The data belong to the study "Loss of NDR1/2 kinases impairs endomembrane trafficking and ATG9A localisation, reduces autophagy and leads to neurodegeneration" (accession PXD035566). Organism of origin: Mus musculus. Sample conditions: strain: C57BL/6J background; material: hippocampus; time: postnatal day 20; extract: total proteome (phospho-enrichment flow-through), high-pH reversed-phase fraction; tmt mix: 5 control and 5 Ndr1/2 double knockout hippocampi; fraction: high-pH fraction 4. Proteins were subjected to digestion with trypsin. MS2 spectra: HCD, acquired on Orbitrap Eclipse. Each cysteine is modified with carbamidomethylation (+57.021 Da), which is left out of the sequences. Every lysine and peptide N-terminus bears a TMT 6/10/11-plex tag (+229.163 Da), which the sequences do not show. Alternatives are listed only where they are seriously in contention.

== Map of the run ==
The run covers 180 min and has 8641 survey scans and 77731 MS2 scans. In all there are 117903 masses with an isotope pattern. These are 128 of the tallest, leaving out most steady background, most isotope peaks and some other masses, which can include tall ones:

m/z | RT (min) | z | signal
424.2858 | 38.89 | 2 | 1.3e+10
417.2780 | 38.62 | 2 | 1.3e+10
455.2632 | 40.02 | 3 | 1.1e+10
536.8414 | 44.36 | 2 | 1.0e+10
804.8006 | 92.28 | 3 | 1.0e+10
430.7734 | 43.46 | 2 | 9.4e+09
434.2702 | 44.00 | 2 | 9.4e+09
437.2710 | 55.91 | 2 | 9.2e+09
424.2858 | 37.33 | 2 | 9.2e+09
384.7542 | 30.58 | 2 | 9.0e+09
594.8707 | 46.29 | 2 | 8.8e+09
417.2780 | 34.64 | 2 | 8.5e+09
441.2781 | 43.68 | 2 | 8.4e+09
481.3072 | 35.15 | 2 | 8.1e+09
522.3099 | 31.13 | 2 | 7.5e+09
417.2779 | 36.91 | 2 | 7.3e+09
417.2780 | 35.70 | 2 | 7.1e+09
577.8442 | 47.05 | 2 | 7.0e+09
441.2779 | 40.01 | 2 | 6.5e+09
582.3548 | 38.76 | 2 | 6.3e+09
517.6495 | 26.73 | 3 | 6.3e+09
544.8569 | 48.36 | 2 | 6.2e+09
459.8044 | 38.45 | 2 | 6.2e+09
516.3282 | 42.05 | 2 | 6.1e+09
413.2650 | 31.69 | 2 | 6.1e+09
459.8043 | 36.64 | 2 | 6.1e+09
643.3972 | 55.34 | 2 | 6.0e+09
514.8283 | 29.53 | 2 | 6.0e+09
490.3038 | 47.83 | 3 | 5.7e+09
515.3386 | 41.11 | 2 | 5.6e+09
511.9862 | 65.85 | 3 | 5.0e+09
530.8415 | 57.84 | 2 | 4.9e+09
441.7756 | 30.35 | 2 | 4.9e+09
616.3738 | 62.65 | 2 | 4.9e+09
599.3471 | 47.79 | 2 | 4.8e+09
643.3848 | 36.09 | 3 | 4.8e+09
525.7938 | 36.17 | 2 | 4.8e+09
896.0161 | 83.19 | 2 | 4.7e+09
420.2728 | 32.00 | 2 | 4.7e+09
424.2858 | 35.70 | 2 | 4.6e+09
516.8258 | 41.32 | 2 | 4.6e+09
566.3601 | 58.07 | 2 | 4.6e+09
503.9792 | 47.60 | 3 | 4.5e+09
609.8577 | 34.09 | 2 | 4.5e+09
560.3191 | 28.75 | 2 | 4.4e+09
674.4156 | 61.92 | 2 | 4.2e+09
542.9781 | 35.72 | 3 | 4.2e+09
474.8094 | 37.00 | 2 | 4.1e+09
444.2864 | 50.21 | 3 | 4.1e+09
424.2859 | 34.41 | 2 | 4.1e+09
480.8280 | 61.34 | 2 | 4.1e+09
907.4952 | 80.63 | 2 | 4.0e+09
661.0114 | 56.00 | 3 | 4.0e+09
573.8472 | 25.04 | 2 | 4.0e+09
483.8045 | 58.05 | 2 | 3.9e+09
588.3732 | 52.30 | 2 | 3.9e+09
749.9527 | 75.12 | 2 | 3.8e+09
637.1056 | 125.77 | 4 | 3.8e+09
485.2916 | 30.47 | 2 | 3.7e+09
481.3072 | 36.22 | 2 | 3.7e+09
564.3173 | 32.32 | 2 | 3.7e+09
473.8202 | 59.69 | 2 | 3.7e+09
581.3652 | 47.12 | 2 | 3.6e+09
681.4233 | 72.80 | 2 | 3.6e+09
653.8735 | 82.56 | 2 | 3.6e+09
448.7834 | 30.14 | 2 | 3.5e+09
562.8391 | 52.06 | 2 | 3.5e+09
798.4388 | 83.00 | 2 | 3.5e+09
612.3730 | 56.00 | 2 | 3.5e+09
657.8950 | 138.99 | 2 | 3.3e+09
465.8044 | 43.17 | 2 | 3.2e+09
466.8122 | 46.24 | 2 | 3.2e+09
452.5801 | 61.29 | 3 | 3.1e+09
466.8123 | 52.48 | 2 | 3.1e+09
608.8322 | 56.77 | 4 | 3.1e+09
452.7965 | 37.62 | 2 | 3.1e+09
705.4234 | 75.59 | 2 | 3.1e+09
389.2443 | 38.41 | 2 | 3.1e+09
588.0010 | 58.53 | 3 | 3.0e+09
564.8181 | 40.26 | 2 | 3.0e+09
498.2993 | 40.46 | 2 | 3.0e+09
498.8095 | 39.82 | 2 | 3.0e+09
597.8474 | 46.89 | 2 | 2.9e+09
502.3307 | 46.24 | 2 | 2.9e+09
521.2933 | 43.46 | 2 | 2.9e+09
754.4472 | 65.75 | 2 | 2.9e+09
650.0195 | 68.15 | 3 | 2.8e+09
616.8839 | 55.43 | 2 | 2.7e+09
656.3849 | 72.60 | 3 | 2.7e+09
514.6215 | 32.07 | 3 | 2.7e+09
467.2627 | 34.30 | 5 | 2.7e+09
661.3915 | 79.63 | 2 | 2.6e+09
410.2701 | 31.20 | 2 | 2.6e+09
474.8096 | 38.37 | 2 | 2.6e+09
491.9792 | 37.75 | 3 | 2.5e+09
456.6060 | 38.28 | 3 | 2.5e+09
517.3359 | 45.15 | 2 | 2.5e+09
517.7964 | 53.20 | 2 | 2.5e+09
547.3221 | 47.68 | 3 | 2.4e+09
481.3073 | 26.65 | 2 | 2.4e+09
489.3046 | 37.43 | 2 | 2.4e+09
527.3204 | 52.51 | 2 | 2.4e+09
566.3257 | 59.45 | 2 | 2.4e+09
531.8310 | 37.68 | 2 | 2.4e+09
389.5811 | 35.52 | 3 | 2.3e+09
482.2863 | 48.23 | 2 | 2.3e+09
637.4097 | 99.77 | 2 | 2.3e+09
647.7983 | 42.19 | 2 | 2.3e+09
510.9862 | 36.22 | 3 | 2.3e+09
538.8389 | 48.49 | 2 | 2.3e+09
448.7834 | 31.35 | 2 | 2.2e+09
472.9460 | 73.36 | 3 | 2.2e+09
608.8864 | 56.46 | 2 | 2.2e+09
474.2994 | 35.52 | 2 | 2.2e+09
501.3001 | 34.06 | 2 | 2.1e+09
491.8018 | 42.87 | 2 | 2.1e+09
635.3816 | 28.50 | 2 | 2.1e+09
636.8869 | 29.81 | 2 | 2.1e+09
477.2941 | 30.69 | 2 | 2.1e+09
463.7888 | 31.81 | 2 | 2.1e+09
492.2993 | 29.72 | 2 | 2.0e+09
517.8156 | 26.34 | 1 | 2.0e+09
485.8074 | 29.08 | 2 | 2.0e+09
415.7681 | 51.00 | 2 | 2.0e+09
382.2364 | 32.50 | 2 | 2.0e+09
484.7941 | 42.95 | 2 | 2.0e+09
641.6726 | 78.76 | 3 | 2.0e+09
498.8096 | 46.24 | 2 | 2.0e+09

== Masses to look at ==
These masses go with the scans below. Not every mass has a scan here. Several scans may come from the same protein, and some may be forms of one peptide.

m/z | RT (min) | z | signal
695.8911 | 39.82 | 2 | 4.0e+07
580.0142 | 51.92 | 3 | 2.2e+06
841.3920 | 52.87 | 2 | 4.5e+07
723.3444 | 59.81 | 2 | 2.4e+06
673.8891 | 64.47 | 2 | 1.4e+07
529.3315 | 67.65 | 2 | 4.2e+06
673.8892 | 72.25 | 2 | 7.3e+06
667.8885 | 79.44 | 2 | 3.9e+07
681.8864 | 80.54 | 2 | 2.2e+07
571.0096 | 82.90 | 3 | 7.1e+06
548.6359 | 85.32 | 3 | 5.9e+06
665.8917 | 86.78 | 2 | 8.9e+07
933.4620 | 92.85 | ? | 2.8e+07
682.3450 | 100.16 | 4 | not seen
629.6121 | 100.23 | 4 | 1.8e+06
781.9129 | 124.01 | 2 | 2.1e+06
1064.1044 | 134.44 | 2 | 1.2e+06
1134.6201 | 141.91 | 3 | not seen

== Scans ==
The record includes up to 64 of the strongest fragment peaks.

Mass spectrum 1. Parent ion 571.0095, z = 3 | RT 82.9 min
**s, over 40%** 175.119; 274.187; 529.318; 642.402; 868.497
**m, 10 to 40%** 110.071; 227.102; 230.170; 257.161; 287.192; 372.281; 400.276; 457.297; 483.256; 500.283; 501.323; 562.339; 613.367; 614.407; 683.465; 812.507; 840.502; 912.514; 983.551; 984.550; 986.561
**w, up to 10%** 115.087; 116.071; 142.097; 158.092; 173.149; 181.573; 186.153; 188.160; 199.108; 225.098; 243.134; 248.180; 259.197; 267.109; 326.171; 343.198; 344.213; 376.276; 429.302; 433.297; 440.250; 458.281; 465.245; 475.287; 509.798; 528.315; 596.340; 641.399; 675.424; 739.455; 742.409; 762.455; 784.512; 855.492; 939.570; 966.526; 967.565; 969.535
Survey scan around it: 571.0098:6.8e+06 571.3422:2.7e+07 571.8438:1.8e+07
Peak labels:
230.17 → whole tag
110.07 → immonium H
812.51 → b5
562.34 → y3
457.30 → b2
683.47 → b4
762.46 → y5
433.30 → y2
675.42 → y4
376.28 → y1
344.21 → b1
475.29 → b6++
509.80 → b7-H2O++
429.30 → a2
784.51 → a5
Top candidate: NLLLEHSLEGK
Posterior probability: 0.90
Further peaks fit a co-eluting peptide: GIEIPEVR, 2+, precursor 571.34. Ions: y1 175.12, y2 274.19, b2 400.28, y4 500.28, b3 529.32, y5 613.37, b4 642.40, b5 739.46, y6 742.41, y7 855.49, b6 868.50, b7 967.57

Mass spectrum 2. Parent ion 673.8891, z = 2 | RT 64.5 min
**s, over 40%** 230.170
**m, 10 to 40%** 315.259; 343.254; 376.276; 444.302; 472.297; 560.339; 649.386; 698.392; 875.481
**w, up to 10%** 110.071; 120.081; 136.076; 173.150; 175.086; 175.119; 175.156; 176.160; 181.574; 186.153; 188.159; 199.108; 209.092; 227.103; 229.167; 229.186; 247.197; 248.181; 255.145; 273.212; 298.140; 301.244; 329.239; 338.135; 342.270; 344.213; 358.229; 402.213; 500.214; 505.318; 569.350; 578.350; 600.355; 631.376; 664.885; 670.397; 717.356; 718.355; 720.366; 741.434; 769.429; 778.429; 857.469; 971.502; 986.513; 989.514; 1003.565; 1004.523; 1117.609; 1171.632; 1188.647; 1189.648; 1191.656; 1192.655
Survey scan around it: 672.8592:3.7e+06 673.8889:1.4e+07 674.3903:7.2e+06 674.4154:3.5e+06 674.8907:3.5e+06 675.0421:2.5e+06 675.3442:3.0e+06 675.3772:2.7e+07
Peak labels:
230.17 → whole tag
472.30 → b2
343.25 → b1
875.48 → y5
376.28 → y1
315.26 → a1
444.30 → a2
560.34 → y2-H2O
698.39 → b4
649.39 → y3
578.35 → y2
769.43 → b5
670.40 → a4
227.10 → int. EP
298.14 → int. PEA
1004.52 → y6
741.43 → a5
986.51 → y6-H2O
778.43 → y4
199.11 → int. EP-CO
971.50 → b6
500.21 → int. PEAW(ox)
857.47 → y5-H2O
664.89 → p-H2O++
631.38 → y3-H2O
569.35 → b3
209.09 → int. EP-H2O
Top candidate: LEPEAW(ox)K
Posterior probability: 0.90

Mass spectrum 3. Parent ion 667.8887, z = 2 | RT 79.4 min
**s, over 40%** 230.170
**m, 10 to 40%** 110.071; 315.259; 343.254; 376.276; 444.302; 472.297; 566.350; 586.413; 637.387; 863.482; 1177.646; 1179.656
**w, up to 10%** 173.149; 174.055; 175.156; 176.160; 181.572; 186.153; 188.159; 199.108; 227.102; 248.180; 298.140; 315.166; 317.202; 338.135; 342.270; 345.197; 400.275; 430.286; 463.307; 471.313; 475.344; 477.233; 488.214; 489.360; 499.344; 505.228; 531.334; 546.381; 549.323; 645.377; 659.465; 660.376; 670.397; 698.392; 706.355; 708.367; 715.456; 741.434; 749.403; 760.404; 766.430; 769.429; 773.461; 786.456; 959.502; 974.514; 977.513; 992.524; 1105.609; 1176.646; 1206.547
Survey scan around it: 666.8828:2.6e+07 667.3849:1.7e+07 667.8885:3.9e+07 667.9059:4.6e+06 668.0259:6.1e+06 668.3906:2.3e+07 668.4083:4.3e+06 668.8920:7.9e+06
Relative to scan 2, the neutral mass is about 12.00 Da lighter. Shared peaks include that scan's b1, b2, b4, b5 and y1. Shifted by that mass: scan 2's b6 to 959.50, y2 to 566.35, y3 to 637.39, y4 to 766.43, y5 to 863.48.
Peak labels:
230.17 → whole tag
472.30 → b2
863.48 → y5
343.25 → b1
376.28 → y1
315.26 → a1
444.30 → a2
637.39 → y3
566.35 → y2
698.39 → b4
549.32 → y2-NH3
749.40 → y4-NH3
992.52 → y6
227.10 → int. EP
670.40 → a4
974.51 → y6-H2O
959.50 → b6
766.43 → y4
769.43 → b5
199.11 → int. EP-CO
741.43 → a5
298.14 → int. PEA
488.21 → int. PEAW(kyn)
Top candidate: LEPEAW(kyn)K
Posterior probability: 0.90

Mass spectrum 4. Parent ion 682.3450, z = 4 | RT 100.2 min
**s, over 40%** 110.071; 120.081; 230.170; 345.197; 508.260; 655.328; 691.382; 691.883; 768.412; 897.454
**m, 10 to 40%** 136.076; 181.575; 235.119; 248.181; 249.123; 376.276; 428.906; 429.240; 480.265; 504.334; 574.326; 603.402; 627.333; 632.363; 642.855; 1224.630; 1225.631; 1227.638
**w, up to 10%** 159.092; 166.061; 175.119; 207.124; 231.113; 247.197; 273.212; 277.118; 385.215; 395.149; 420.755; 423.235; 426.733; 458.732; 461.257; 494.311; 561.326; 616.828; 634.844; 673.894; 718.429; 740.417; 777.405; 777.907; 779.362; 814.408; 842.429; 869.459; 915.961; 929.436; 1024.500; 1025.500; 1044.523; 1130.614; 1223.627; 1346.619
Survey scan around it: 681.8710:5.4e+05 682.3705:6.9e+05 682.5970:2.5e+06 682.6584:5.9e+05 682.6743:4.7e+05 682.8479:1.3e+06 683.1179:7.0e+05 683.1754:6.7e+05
Peak labels:
691.88 → y9++ isotope
120.08 → immonium F
655.33 → b3
691.38 → y9++
508.26 → b2
230.17 → whole tag
897.45 → b5
768.41 → b4
345.20 → b1
110.07 → immonium H
376.28 → y1
627.33 → a3
574.33 → y7++
235.12 → int. PH
480.27 → a2
642.86 → y8++
249.12 → int. EF-CO
504.33 → y2
429.24 → y8+++ isotope
603.40 → y3
136.08 → immonium Y
428.91 → y8+++
740.42 → a4
869.46 → a5
777.91 → y11++ isotope
207.12 → int. PH-CO
494.31 → y6++
277.12 → int. EF
461.26 → y9+++
718.43 → y4
1130.61 → y7-NH3
777.41 → y11++
1044.52 → b6
779.36 → int. PHCLRD
395.15 → int. PHC
Top candidate: DYFLEFEGDPHCLRDVQK
Posterior probability: 0.99

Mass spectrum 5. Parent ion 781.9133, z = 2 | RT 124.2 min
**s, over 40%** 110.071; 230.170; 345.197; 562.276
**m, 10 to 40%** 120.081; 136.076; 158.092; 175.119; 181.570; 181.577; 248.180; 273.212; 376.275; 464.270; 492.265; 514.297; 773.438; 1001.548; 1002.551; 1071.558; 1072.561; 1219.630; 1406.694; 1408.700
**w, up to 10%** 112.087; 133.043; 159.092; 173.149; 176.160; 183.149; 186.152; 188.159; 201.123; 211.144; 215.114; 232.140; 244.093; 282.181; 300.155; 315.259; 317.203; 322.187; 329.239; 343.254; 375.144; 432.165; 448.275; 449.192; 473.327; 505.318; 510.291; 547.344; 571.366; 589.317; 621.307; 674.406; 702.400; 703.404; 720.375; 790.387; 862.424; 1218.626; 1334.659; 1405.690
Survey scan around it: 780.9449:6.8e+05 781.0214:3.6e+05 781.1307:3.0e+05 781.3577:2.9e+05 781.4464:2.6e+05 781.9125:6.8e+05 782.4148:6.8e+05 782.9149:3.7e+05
Peak labels:
230.17 → whole tag
345.20 → b1
562.28 → y5
175.12 → y1
492.27 → b2
120.08 → immonium F
464.27 → a2
1071.56 → y10
1001.55 → b7
773.44 → b5
158.09 → y1-NH3
282.18 → int. PLA
702.40 → b4
589.32 → b3
449.19 → y4
1218.63 → y11
510.29 → int. PLALD
133.04 → immonium C(cam)
432.17 → y4-NH3
300.16 → int. ALD
317.20 → a1
375.14 → y3-NH3
232.14 → y2
790.39 → y7
674.41 → a4
215.11 → y2-NH3
112.09 → immonium R-NH3
Top candidate: DFPLALDIGCGR
Posterior probability: 0.99

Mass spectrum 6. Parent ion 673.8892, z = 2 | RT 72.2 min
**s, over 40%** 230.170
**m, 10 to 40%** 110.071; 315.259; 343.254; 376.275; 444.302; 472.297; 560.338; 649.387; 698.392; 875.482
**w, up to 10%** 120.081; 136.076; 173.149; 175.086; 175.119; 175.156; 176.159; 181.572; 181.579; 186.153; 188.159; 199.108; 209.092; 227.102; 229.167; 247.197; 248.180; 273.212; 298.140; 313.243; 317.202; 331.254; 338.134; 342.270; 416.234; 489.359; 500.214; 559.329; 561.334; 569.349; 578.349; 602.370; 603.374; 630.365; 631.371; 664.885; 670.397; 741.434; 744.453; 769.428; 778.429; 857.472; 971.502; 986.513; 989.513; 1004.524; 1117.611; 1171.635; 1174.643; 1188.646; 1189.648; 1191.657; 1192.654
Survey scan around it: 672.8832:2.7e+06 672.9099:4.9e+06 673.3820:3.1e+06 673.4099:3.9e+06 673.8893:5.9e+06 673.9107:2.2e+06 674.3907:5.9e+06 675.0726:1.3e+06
Same precursor as scan 2, but 8 min later. Shared peaks include that scan's b5, b6, y1, y2, y3, y4, y5 and y6.
Peak labels:
230.17 → whole tag
472.30 → b2
343.25 → b1
875.48 → y5
376.28 → y1
560.34 → y2-H2O
315.26 → a1
698.39 → b4
444.30 → a2
649.39 → y3
769.43 → b5
670.40 → a4
578.35 → y2
631.37 → y3-H2O
1004.52 → y6
741.43 → a5
227.10 → int. EP
778.43 → y4
298.14 → int. PEA
986.51 → y6-H2O
664.89 → p-H2O++
971.50 → b6
199.11 → int. EP-CO
857.47 → y5-H2O
500.21 → int. PEAW(ox)
569.35 → b3
209.09 → int. EP-H2O
Top candidate: LEPEAW(ox)K
Posterior probability: 0.90

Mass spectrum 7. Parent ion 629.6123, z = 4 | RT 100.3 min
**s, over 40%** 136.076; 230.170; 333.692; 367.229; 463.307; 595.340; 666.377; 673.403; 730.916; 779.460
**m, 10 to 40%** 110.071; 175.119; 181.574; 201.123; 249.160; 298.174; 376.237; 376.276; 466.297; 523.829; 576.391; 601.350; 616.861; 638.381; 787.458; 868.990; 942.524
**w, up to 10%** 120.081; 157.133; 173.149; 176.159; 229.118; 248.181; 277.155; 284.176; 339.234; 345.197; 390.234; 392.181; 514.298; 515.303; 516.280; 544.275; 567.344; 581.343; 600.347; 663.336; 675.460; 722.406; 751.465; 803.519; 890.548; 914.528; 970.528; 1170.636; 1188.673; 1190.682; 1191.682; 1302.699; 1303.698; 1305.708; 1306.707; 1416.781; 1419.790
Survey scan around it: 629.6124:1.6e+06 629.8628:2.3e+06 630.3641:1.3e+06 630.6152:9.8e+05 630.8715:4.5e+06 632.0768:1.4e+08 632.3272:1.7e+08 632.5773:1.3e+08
Peak labels:
666.38 → b4
136.08 → immonium Y
730.92 → y11++
230.17 → whole tag
333.69 → b4++
779.46 → b5
595.34 → b3
367.23 → b1
673.40 → y10++
463.31 → y2
298.17 → b3++
787.46 → y12++
616.86 → y9++
376.28 → y1
523.83 → y7++
466.30 → b2
576.39 → y3
868.99 → y13++
249.16 → int. IY-CO
942.52 → b6
110.07 → immonium H
638.38 → a4
201.12 → int. LS
751.47 → a5
890.55 → y6
675.46 → y4
581.34 → y8++
392.18 → int. YID
229.12 → int. VE
339.23 → a1
1170.64 → b8
277.16 → int. IY
722.41 → y11-NH3++
390.23 → b5++
567.34 → a3
914.53 → a6
970.53 → b15++
803.52 → y5
Top candidate: HVEAIYIDIADRSQVLSK
Posterior probability: 0.99

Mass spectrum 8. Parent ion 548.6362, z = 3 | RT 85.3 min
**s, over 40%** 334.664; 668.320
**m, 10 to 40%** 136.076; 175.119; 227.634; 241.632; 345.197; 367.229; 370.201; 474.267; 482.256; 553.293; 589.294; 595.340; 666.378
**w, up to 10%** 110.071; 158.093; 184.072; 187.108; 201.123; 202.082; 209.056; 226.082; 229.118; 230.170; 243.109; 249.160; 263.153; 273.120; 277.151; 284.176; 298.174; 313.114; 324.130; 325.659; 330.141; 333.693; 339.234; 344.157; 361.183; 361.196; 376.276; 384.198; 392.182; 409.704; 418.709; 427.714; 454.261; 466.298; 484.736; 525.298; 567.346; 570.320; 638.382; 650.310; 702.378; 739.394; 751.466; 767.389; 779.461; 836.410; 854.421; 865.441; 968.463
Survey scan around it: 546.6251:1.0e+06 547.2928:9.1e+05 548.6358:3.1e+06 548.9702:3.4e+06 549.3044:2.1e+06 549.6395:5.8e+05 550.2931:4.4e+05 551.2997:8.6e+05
Against scan 7, this peptide measures about 871.53 Da lighter. Recurring here: scan 7's b1, b2, b3, b3++, b4, b4++ and b5.
Peak labels:
666.38 → b4
367.23 → b1
595.34 → b3
136.08 → immonium Y
474.27 → y4
589.29 → y5
175.12 → y1
298.17 → b3++
333.69 → b4++
230.17 → whole tag
865.44 → y7
702.38 → y6
466.30 → b2
779.46 → b5
638.38 → a4
110.07 → immonium H
339.23 → a1
392.18 → int. YID
344.16 → y3-NH3
273.12 → y2-NH3
751.47 → a5
361.18 → y3
158.09 → y1-NH3
567.35 → a3
Top candidate: HVEAIYIDIADR
Posterior probability: 0.99

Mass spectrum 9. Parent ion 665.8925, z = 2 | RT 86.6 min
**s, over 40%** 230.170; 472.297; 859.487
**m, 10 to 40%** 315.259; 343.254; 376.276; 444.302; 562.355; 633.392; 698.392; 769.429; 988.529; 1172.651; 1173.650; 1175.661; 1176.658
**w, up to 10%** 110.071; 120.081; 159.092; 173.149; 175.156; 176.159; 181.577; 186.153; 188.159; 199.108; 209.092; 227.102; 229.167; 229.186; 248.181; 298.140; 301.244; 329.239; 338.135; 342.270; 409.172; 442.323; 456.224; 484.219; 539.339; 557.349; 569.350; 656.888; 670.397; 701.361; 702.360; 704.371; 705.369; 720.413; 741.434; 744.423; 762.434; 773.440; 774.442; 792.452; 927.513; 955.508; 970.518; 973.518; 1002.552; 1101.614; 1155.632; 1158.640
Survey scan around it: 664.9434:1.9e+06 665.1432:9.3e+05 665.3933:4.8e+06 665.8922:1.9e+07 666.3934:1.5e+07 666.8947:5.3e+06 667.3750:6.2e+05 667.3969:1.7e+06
Relative to scan 3, this peptide measures about 3.99 Da lighter. Recurring here: that scan's b1, b2, b4, b5 and y1. Moved by the same mass: scan 3's b6 to 955.51, y2 to 562.36, y3 to 633.39, y4 to 762.43, y5 to 859.49.
Peak labels:
230.17 → whole tag
859.49 → y5
472.30 → b2
343.25 → b1
376.28 → y1
315.26 → a1
633.39 → y3
444.30 → a2
562.36 → y2
698.39 → b4
769.43 → b5
988.53 → y6
298.14 → int. PEA
670.40 → a4
741.43 → a5
227.10 → int. EP
762.43 → y4
970.52 → y6-H2O
955.51 → b6
927.51 → a6
159.09 → immonium W
569.35 → b3
199.11 → int. EP-CO
656.89 → p-H2O++
209.09 → int. EP-H2O
484.22 → int. PEAW
744.42 → y4-H2O
Top candidate: LEPEAWK
Posterior probability: 0.99

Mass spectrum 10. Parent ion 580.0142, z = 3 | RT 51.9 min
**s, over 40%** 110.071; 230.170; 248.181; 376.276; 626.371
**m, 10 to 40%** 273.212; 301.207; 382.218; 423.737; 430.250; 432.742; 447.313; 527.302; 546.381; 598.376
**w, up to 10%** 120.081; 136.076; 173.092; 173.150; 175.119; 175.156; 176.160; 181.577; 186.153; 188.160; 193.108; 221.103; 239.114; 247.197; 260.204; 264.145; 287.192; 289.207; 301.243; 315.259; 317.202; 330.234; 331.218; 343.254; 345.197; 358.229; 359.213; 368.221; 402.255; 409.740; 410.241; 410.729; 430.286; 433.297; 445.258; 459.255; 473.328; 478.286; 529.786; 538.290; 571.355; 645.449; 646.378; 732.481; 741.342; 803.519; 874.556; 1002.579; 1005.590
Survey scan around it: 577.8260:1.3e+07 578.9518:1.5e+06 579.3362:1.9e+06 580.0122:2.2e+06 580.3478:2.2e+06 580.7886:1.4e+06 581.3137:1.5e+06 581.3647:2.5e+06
Peak labels:
230.17 → whole tag
110.07 → immonium H
626.37 → b4
376.28 → y1
430.25 → b2
447.31 → y2
598.38 → a4
527.30 → b3
546.38 → y3
382.22 → b5++
423.74 → b6-H2O++
301.21 → b1
273.21 → a1
432.74 → b6++
732.48 → y5
239.11 → int. HT
459.26 → b7-H2O++
402.26 → a2
221.10 → int. HT-H2O
803.52 → y6
358.23 → y5-NH3++
538.29 → b9-H2O++
645.45 → y4
173.09 → int. TA
430.29 → y2-NH3
874.56 → y7
646.38 → y11-NH3++
Top candidate: AEPVHTAASVVAK
Posterior probability: 0.99

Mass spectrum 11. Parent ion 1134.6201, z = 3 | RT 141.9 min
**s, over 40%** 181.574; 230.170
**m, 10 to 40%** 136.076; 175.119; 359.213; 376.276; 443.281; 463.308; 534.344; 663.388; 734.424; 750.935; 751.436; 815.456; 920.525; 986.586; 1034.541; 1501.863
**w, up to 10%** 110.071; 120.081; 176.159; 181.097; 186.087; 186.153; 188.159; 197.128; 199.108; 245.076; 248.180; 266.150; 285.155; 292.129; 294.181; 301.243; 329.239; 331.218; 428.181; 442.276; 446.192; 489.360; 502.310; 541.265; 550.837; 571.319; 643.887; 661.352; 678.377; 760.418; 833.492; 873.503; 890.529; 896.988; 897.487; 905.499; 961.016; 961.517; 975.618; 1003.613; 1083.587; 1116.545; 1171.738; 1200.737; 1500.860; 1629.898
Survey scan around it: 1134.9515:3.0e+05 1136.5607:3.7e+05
Peak labels:
230.17 → whole tag
376.28 → y1
751.44 → b11++ isotope
750.94 → b11++
534.34 → y3
136.08 → immonium Y
734.42 → y5
463.31 → y2
815.46 → b12++
663.39 → y4
359.21 → b1
920.53 → y7
1501.86 → b11 isotope
986.59 → b6-NH3
1003.61 → b6
873.50 → b5-NH3
961.52 → b14++ isotope
1500.86 → b11
760.42 → b4-NH3
833.49 → y6
186.09 → int. GQ
975.62 → a6
1083.59 → y8
961.02 → b14++
550.84 → b7++
678.38 → b3
292.13 → int. YQ
661.35 → b3-NH3
331.22 → a1
197.13 → int. PV
1629.90 → b12
897.49 → b13++ isotope
245.08 → int. DE
643.89 → b9++
890.53 → b5
502.31 → b6++
285.16 → int. QVG
896.99 → b13++
Top candidate: EYRVILPVSVDEYQVGQLYSVAEASK as its M+1 isotope
Posterior probability: 0.99

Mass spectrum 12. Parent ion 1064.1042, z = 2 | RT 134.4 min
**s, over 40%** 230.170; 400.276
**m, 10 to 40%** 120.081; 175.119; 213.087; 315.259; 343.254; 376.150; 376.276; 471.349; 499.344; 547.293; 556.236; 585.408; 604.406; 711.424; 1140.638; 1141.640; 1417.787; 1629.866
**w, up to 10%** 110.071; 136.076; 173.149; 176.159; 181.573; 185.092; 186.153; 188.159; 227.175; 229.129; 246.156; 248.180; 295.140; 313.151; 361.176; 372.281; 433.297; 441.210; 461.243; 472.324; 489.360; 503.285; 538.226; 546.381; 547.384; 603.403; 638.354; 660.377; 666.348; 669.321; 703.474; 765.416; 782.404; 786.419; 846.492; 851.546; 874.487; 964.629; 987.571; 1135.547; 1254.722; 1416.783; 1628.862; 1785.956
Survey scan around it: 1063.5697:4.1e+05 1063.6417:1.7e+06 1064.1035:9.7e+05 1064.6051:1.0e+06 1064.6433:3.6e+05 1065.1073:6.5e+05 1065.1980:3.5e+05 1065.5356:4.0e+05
Peak labels:
230.17 → whole tag
400.28 → b2
471.35 → a3
499.34 → b3
343.25 → b1
585.41 → y5
315.26 → a1
556.24 → int. PSQQD
711.42 → b5
175.12 → y1
1141.64 → y10 isotope
1140.64 → y10
213.09 → int. PD
376.15 → int. PDY
1416.78 → y12
874.49 → b6
987.57 → b7
136.08 → immonium Y
1628.86 → y14
441.21 → int. PSQQ
372.28 → a2
669.32 → int. PSQQDI
313.15 → int. PSQ
295.14 → int. PSQ-H2O
472.32 → y4
227.18 → int. IL
229.13 → y2-NH3
246.16 → y2
185.09 → int. PS
461.24 → int. YIPS
846.49 → a6
Top candidate: LGVPDYIPSQQDILLAR
Posterior probability: 0.99

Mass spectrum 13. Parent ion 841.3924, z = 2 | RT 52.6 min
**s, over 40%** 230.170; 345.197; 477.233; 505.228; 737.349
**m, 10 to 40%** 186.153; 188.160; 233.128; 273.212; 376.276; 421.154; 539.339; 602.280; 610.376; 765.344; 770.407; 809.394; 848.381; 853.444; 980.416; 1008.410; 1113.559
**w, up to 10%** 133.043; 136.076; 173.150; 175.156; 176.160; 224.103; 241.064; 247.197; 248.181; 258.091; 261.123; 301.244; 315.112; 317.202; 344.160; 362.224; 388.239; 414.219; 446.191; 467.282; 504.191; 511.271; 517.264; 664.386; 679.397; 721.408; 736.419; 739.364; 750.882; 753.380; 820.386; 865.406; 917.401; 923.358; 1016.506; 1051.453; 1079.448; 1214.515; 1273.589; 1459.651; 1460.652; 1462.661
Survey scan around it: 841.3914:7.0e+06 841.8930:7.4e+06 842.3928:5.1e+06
Peak labels:
230.17 → whole tag
345.20 → b1
477.23 → a2
737.35 → a4
505.23 → b2
376.28 → y1
610.38 → y3
765.34 → b4
539.34 → y2
602.28 → b3
853.44 → y5-CH4SO
233.13 → int. PY-CO
770.41 → y4
848.38 → b5-CH4SO
1008.41 → b6-CH4SO
809.39 → p-CH4SO++
1113.56 → y7-CH4SO
421.15 → int. CPY
136.08 → immonium Y
261.12 → int. PY
133.04 → immonium C(cam)
753.38 → y4-NH3
1079.45 → b7-CH4SO
1016.51 → y6-CH4SO
317.20 → a1
1273.59 → y8-CH4SO
258.09 → int. CP
Top candidate: DCPYM(ox)CAYK
Posterior probability: 0.99

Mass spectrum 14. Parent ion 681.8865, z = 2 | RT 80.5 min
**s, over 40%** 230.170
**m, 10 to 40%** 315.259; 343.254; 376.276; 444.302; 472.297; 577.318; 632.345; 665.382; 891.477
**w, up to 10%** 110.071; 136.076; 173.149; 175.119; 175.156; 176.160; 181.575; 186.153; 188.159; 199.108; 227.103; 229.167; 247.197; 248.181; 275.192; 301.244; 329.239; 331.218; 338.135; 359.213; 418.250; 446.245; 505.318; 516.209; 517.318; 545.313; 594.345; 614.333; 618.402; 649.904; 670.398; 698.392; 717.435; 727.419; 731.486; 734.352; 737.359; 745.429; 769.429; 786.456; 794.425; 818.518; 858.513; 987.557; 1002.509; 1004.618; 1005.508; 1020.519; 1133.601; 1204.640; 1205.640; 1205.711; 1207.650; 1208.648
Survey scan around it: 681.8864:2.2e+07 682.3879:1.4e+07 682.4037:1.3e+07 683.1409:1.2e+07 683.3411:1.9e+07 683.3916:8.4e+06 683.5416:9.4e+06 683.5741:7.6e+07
Compared with scan 9, this peptide measures about 31.99 Da heavier. The peaks in common include that scan's b1, b2, b4, b5 and y1. Moved by the same mass: that scan's y2 to 594.35, y3 to 665.38, y4 to 794.43, y5 to 891.48, y6 to 1020.52.
Peak labels:
230.17 → whole tag
891.48 → y5
472.30 → b2
343.25 → b1
376.28 → y1
315.26 → a1
444.30 → a2
577.32 → y2-NH3
665.38 → y3
446.25 → y5++
1020.52 → y6
698.39 → b4
594.35 → y2
1002.51 → y6-H2O
794.43 → y4
670.40 → a4
227.10 → int. EP
769.43 → b5
516.21 → int. PEAW(diox)
199.11 → int. EP-CO
Top candidate: LEPEAW(diox)K
Posterior probability: 0.90

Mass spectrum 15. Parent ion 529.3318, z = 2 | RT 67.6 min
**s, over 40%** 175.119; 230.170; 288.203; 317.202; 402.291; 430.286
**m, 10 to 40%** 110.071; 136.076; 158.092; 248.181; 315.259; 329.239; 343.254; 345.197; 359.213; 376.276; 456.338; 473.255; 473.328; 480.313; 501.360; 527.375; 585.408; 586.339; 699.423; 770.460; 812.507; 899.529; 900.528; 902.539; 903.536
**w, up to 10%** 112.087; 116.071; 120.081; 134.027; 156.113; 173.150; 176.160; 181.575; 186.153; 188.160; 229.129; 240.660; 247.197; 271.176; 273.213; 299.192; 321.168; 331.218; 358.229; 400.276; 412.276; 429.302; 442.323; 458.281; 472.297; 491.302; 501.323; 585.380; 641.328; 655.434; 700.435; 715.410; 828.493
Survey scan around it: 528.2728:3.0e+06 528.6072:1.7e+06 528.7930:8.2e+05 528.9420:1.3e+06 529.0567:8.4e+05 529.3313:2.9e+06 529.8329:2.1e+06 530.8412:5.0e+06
Peak labels:
230.17 → whole tag
175.12 → y1
473.26 → b2
699.42 → b4
586.34 → b3
585.41 → y5
158.09 → y1-NH3
812.51 → b5
358.23 → b1
700.44 → y6
229.13 → y2-NH3
112.09 → immonium R-NH3
Top candidate: QDILLAR
Posterior probability: 0.90

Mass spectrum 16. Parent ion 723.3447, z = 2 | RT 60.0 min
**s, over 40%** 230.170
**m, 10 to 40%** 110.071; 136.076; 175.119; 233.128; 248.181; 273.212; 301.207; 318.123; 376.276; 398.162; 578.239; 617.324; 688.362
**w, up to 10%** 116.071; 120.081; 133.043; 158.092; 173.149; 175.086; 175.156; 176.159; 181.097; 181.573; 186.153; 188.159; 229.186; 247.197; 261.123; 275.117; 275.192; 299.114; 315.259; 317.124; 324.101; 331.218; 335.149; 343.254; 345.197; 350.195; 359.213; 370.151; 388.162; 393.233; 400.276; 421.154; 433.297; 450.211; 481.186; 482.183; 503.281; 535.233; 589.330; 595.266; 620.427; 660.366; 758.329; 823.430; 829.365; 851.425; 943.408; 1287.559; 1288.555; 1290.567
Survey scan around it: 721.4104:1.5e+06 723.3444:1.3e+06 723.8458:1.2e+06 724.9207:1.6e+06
Peak labels:
230.17 → whole tag
617.32 → b3
136.08 → immonium Y
273.21 → a1
175.12 → y1
688.36 → b4
301.21 → b1
578.24 → y4-NH3
318.12 → y2-NH3
595.27 → y4
660.37 → a4
503.28 → b2
823.43 → a5
589.33 → a3
851.43 → b5
388.16 → int. W(ox)NA
421.15 → int. PYC
158.09 → y1-NH3
481.19 → y3-NH3
758.33 → y5
829.37 → y6
335.15 → y2
943.41 → y7
133.04 → immonium C(cam)
Top candidate: AW(ox)NAYPYCR
Posterior probability: 0.90

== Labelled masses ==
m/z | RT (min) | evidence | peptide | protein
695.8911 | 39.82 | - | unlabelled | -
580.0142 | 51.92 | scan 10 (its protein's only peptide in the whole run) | AEPVHTAASVVAK | Mapk7 (rests on one peptide)
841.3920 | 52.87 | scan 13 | DCPYM(ox)CAYK | Pitpna
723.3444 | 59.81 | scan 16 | AW(ox)NAYPYCR | Pitpna (or a close relative)
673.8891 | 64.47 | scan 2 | LEPEAW(ox)K | Pitpna
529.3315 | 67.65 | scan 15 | QDILLAR | Gna13 (or a close relative)
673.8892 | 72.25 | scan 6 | LEPEAW(ox)K | Pitpna
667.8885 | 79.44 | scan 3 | LEPEAW(kyn)K | Pitpna
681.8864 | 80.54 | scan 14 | LEPEAW(diox)K | Pitpna
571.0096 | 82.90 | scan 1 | NLLLEHSLEGK | Vps37a
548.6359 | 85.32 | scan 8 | HVEAIYIDIADR | Pitpna
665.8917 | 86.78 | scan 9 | LEPEAWK | Pitpna
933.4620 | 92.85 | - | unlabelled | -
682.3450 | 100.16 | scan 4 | DYFLEFEGDPHCLRDVQK | Gna13
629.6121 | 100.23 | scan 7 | HVEAIYIDIADRSQVLSK | Pitpna
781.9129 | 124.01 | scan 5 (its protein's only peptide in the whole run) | DFPLALDIGCGR | Ndufaf5 (rests on one peptide)
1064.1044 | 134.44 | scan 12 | LGVPDYIPSQQDILLAR | Gna13
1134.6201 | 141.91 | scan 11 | EYRVILPVSVDEYQVGQLYSVAEASK as its M+1 isotope | Pitpna

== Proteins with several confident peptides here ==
- Scans 2, 3, 6, 7, 8, 9, 11, 13, 14 and 16: 6 peptides of Phosphatidylinositol transfer protein alpha isoform (Pitpna, P53810). These scans cover residues 6-31, 88-96, 129-153 and 187-195 of its 271 residues. 1 of the peptides could also come from a close relative.
- Scans 4, 12 and 15: 3 peptides of Guanine nucleotide-binding protein subunit alpha-13 (Gna13, P27601). These scans cover residues 184-200 and 307-324 of its 377 residues. 1 of the peptides could also come from a close relative.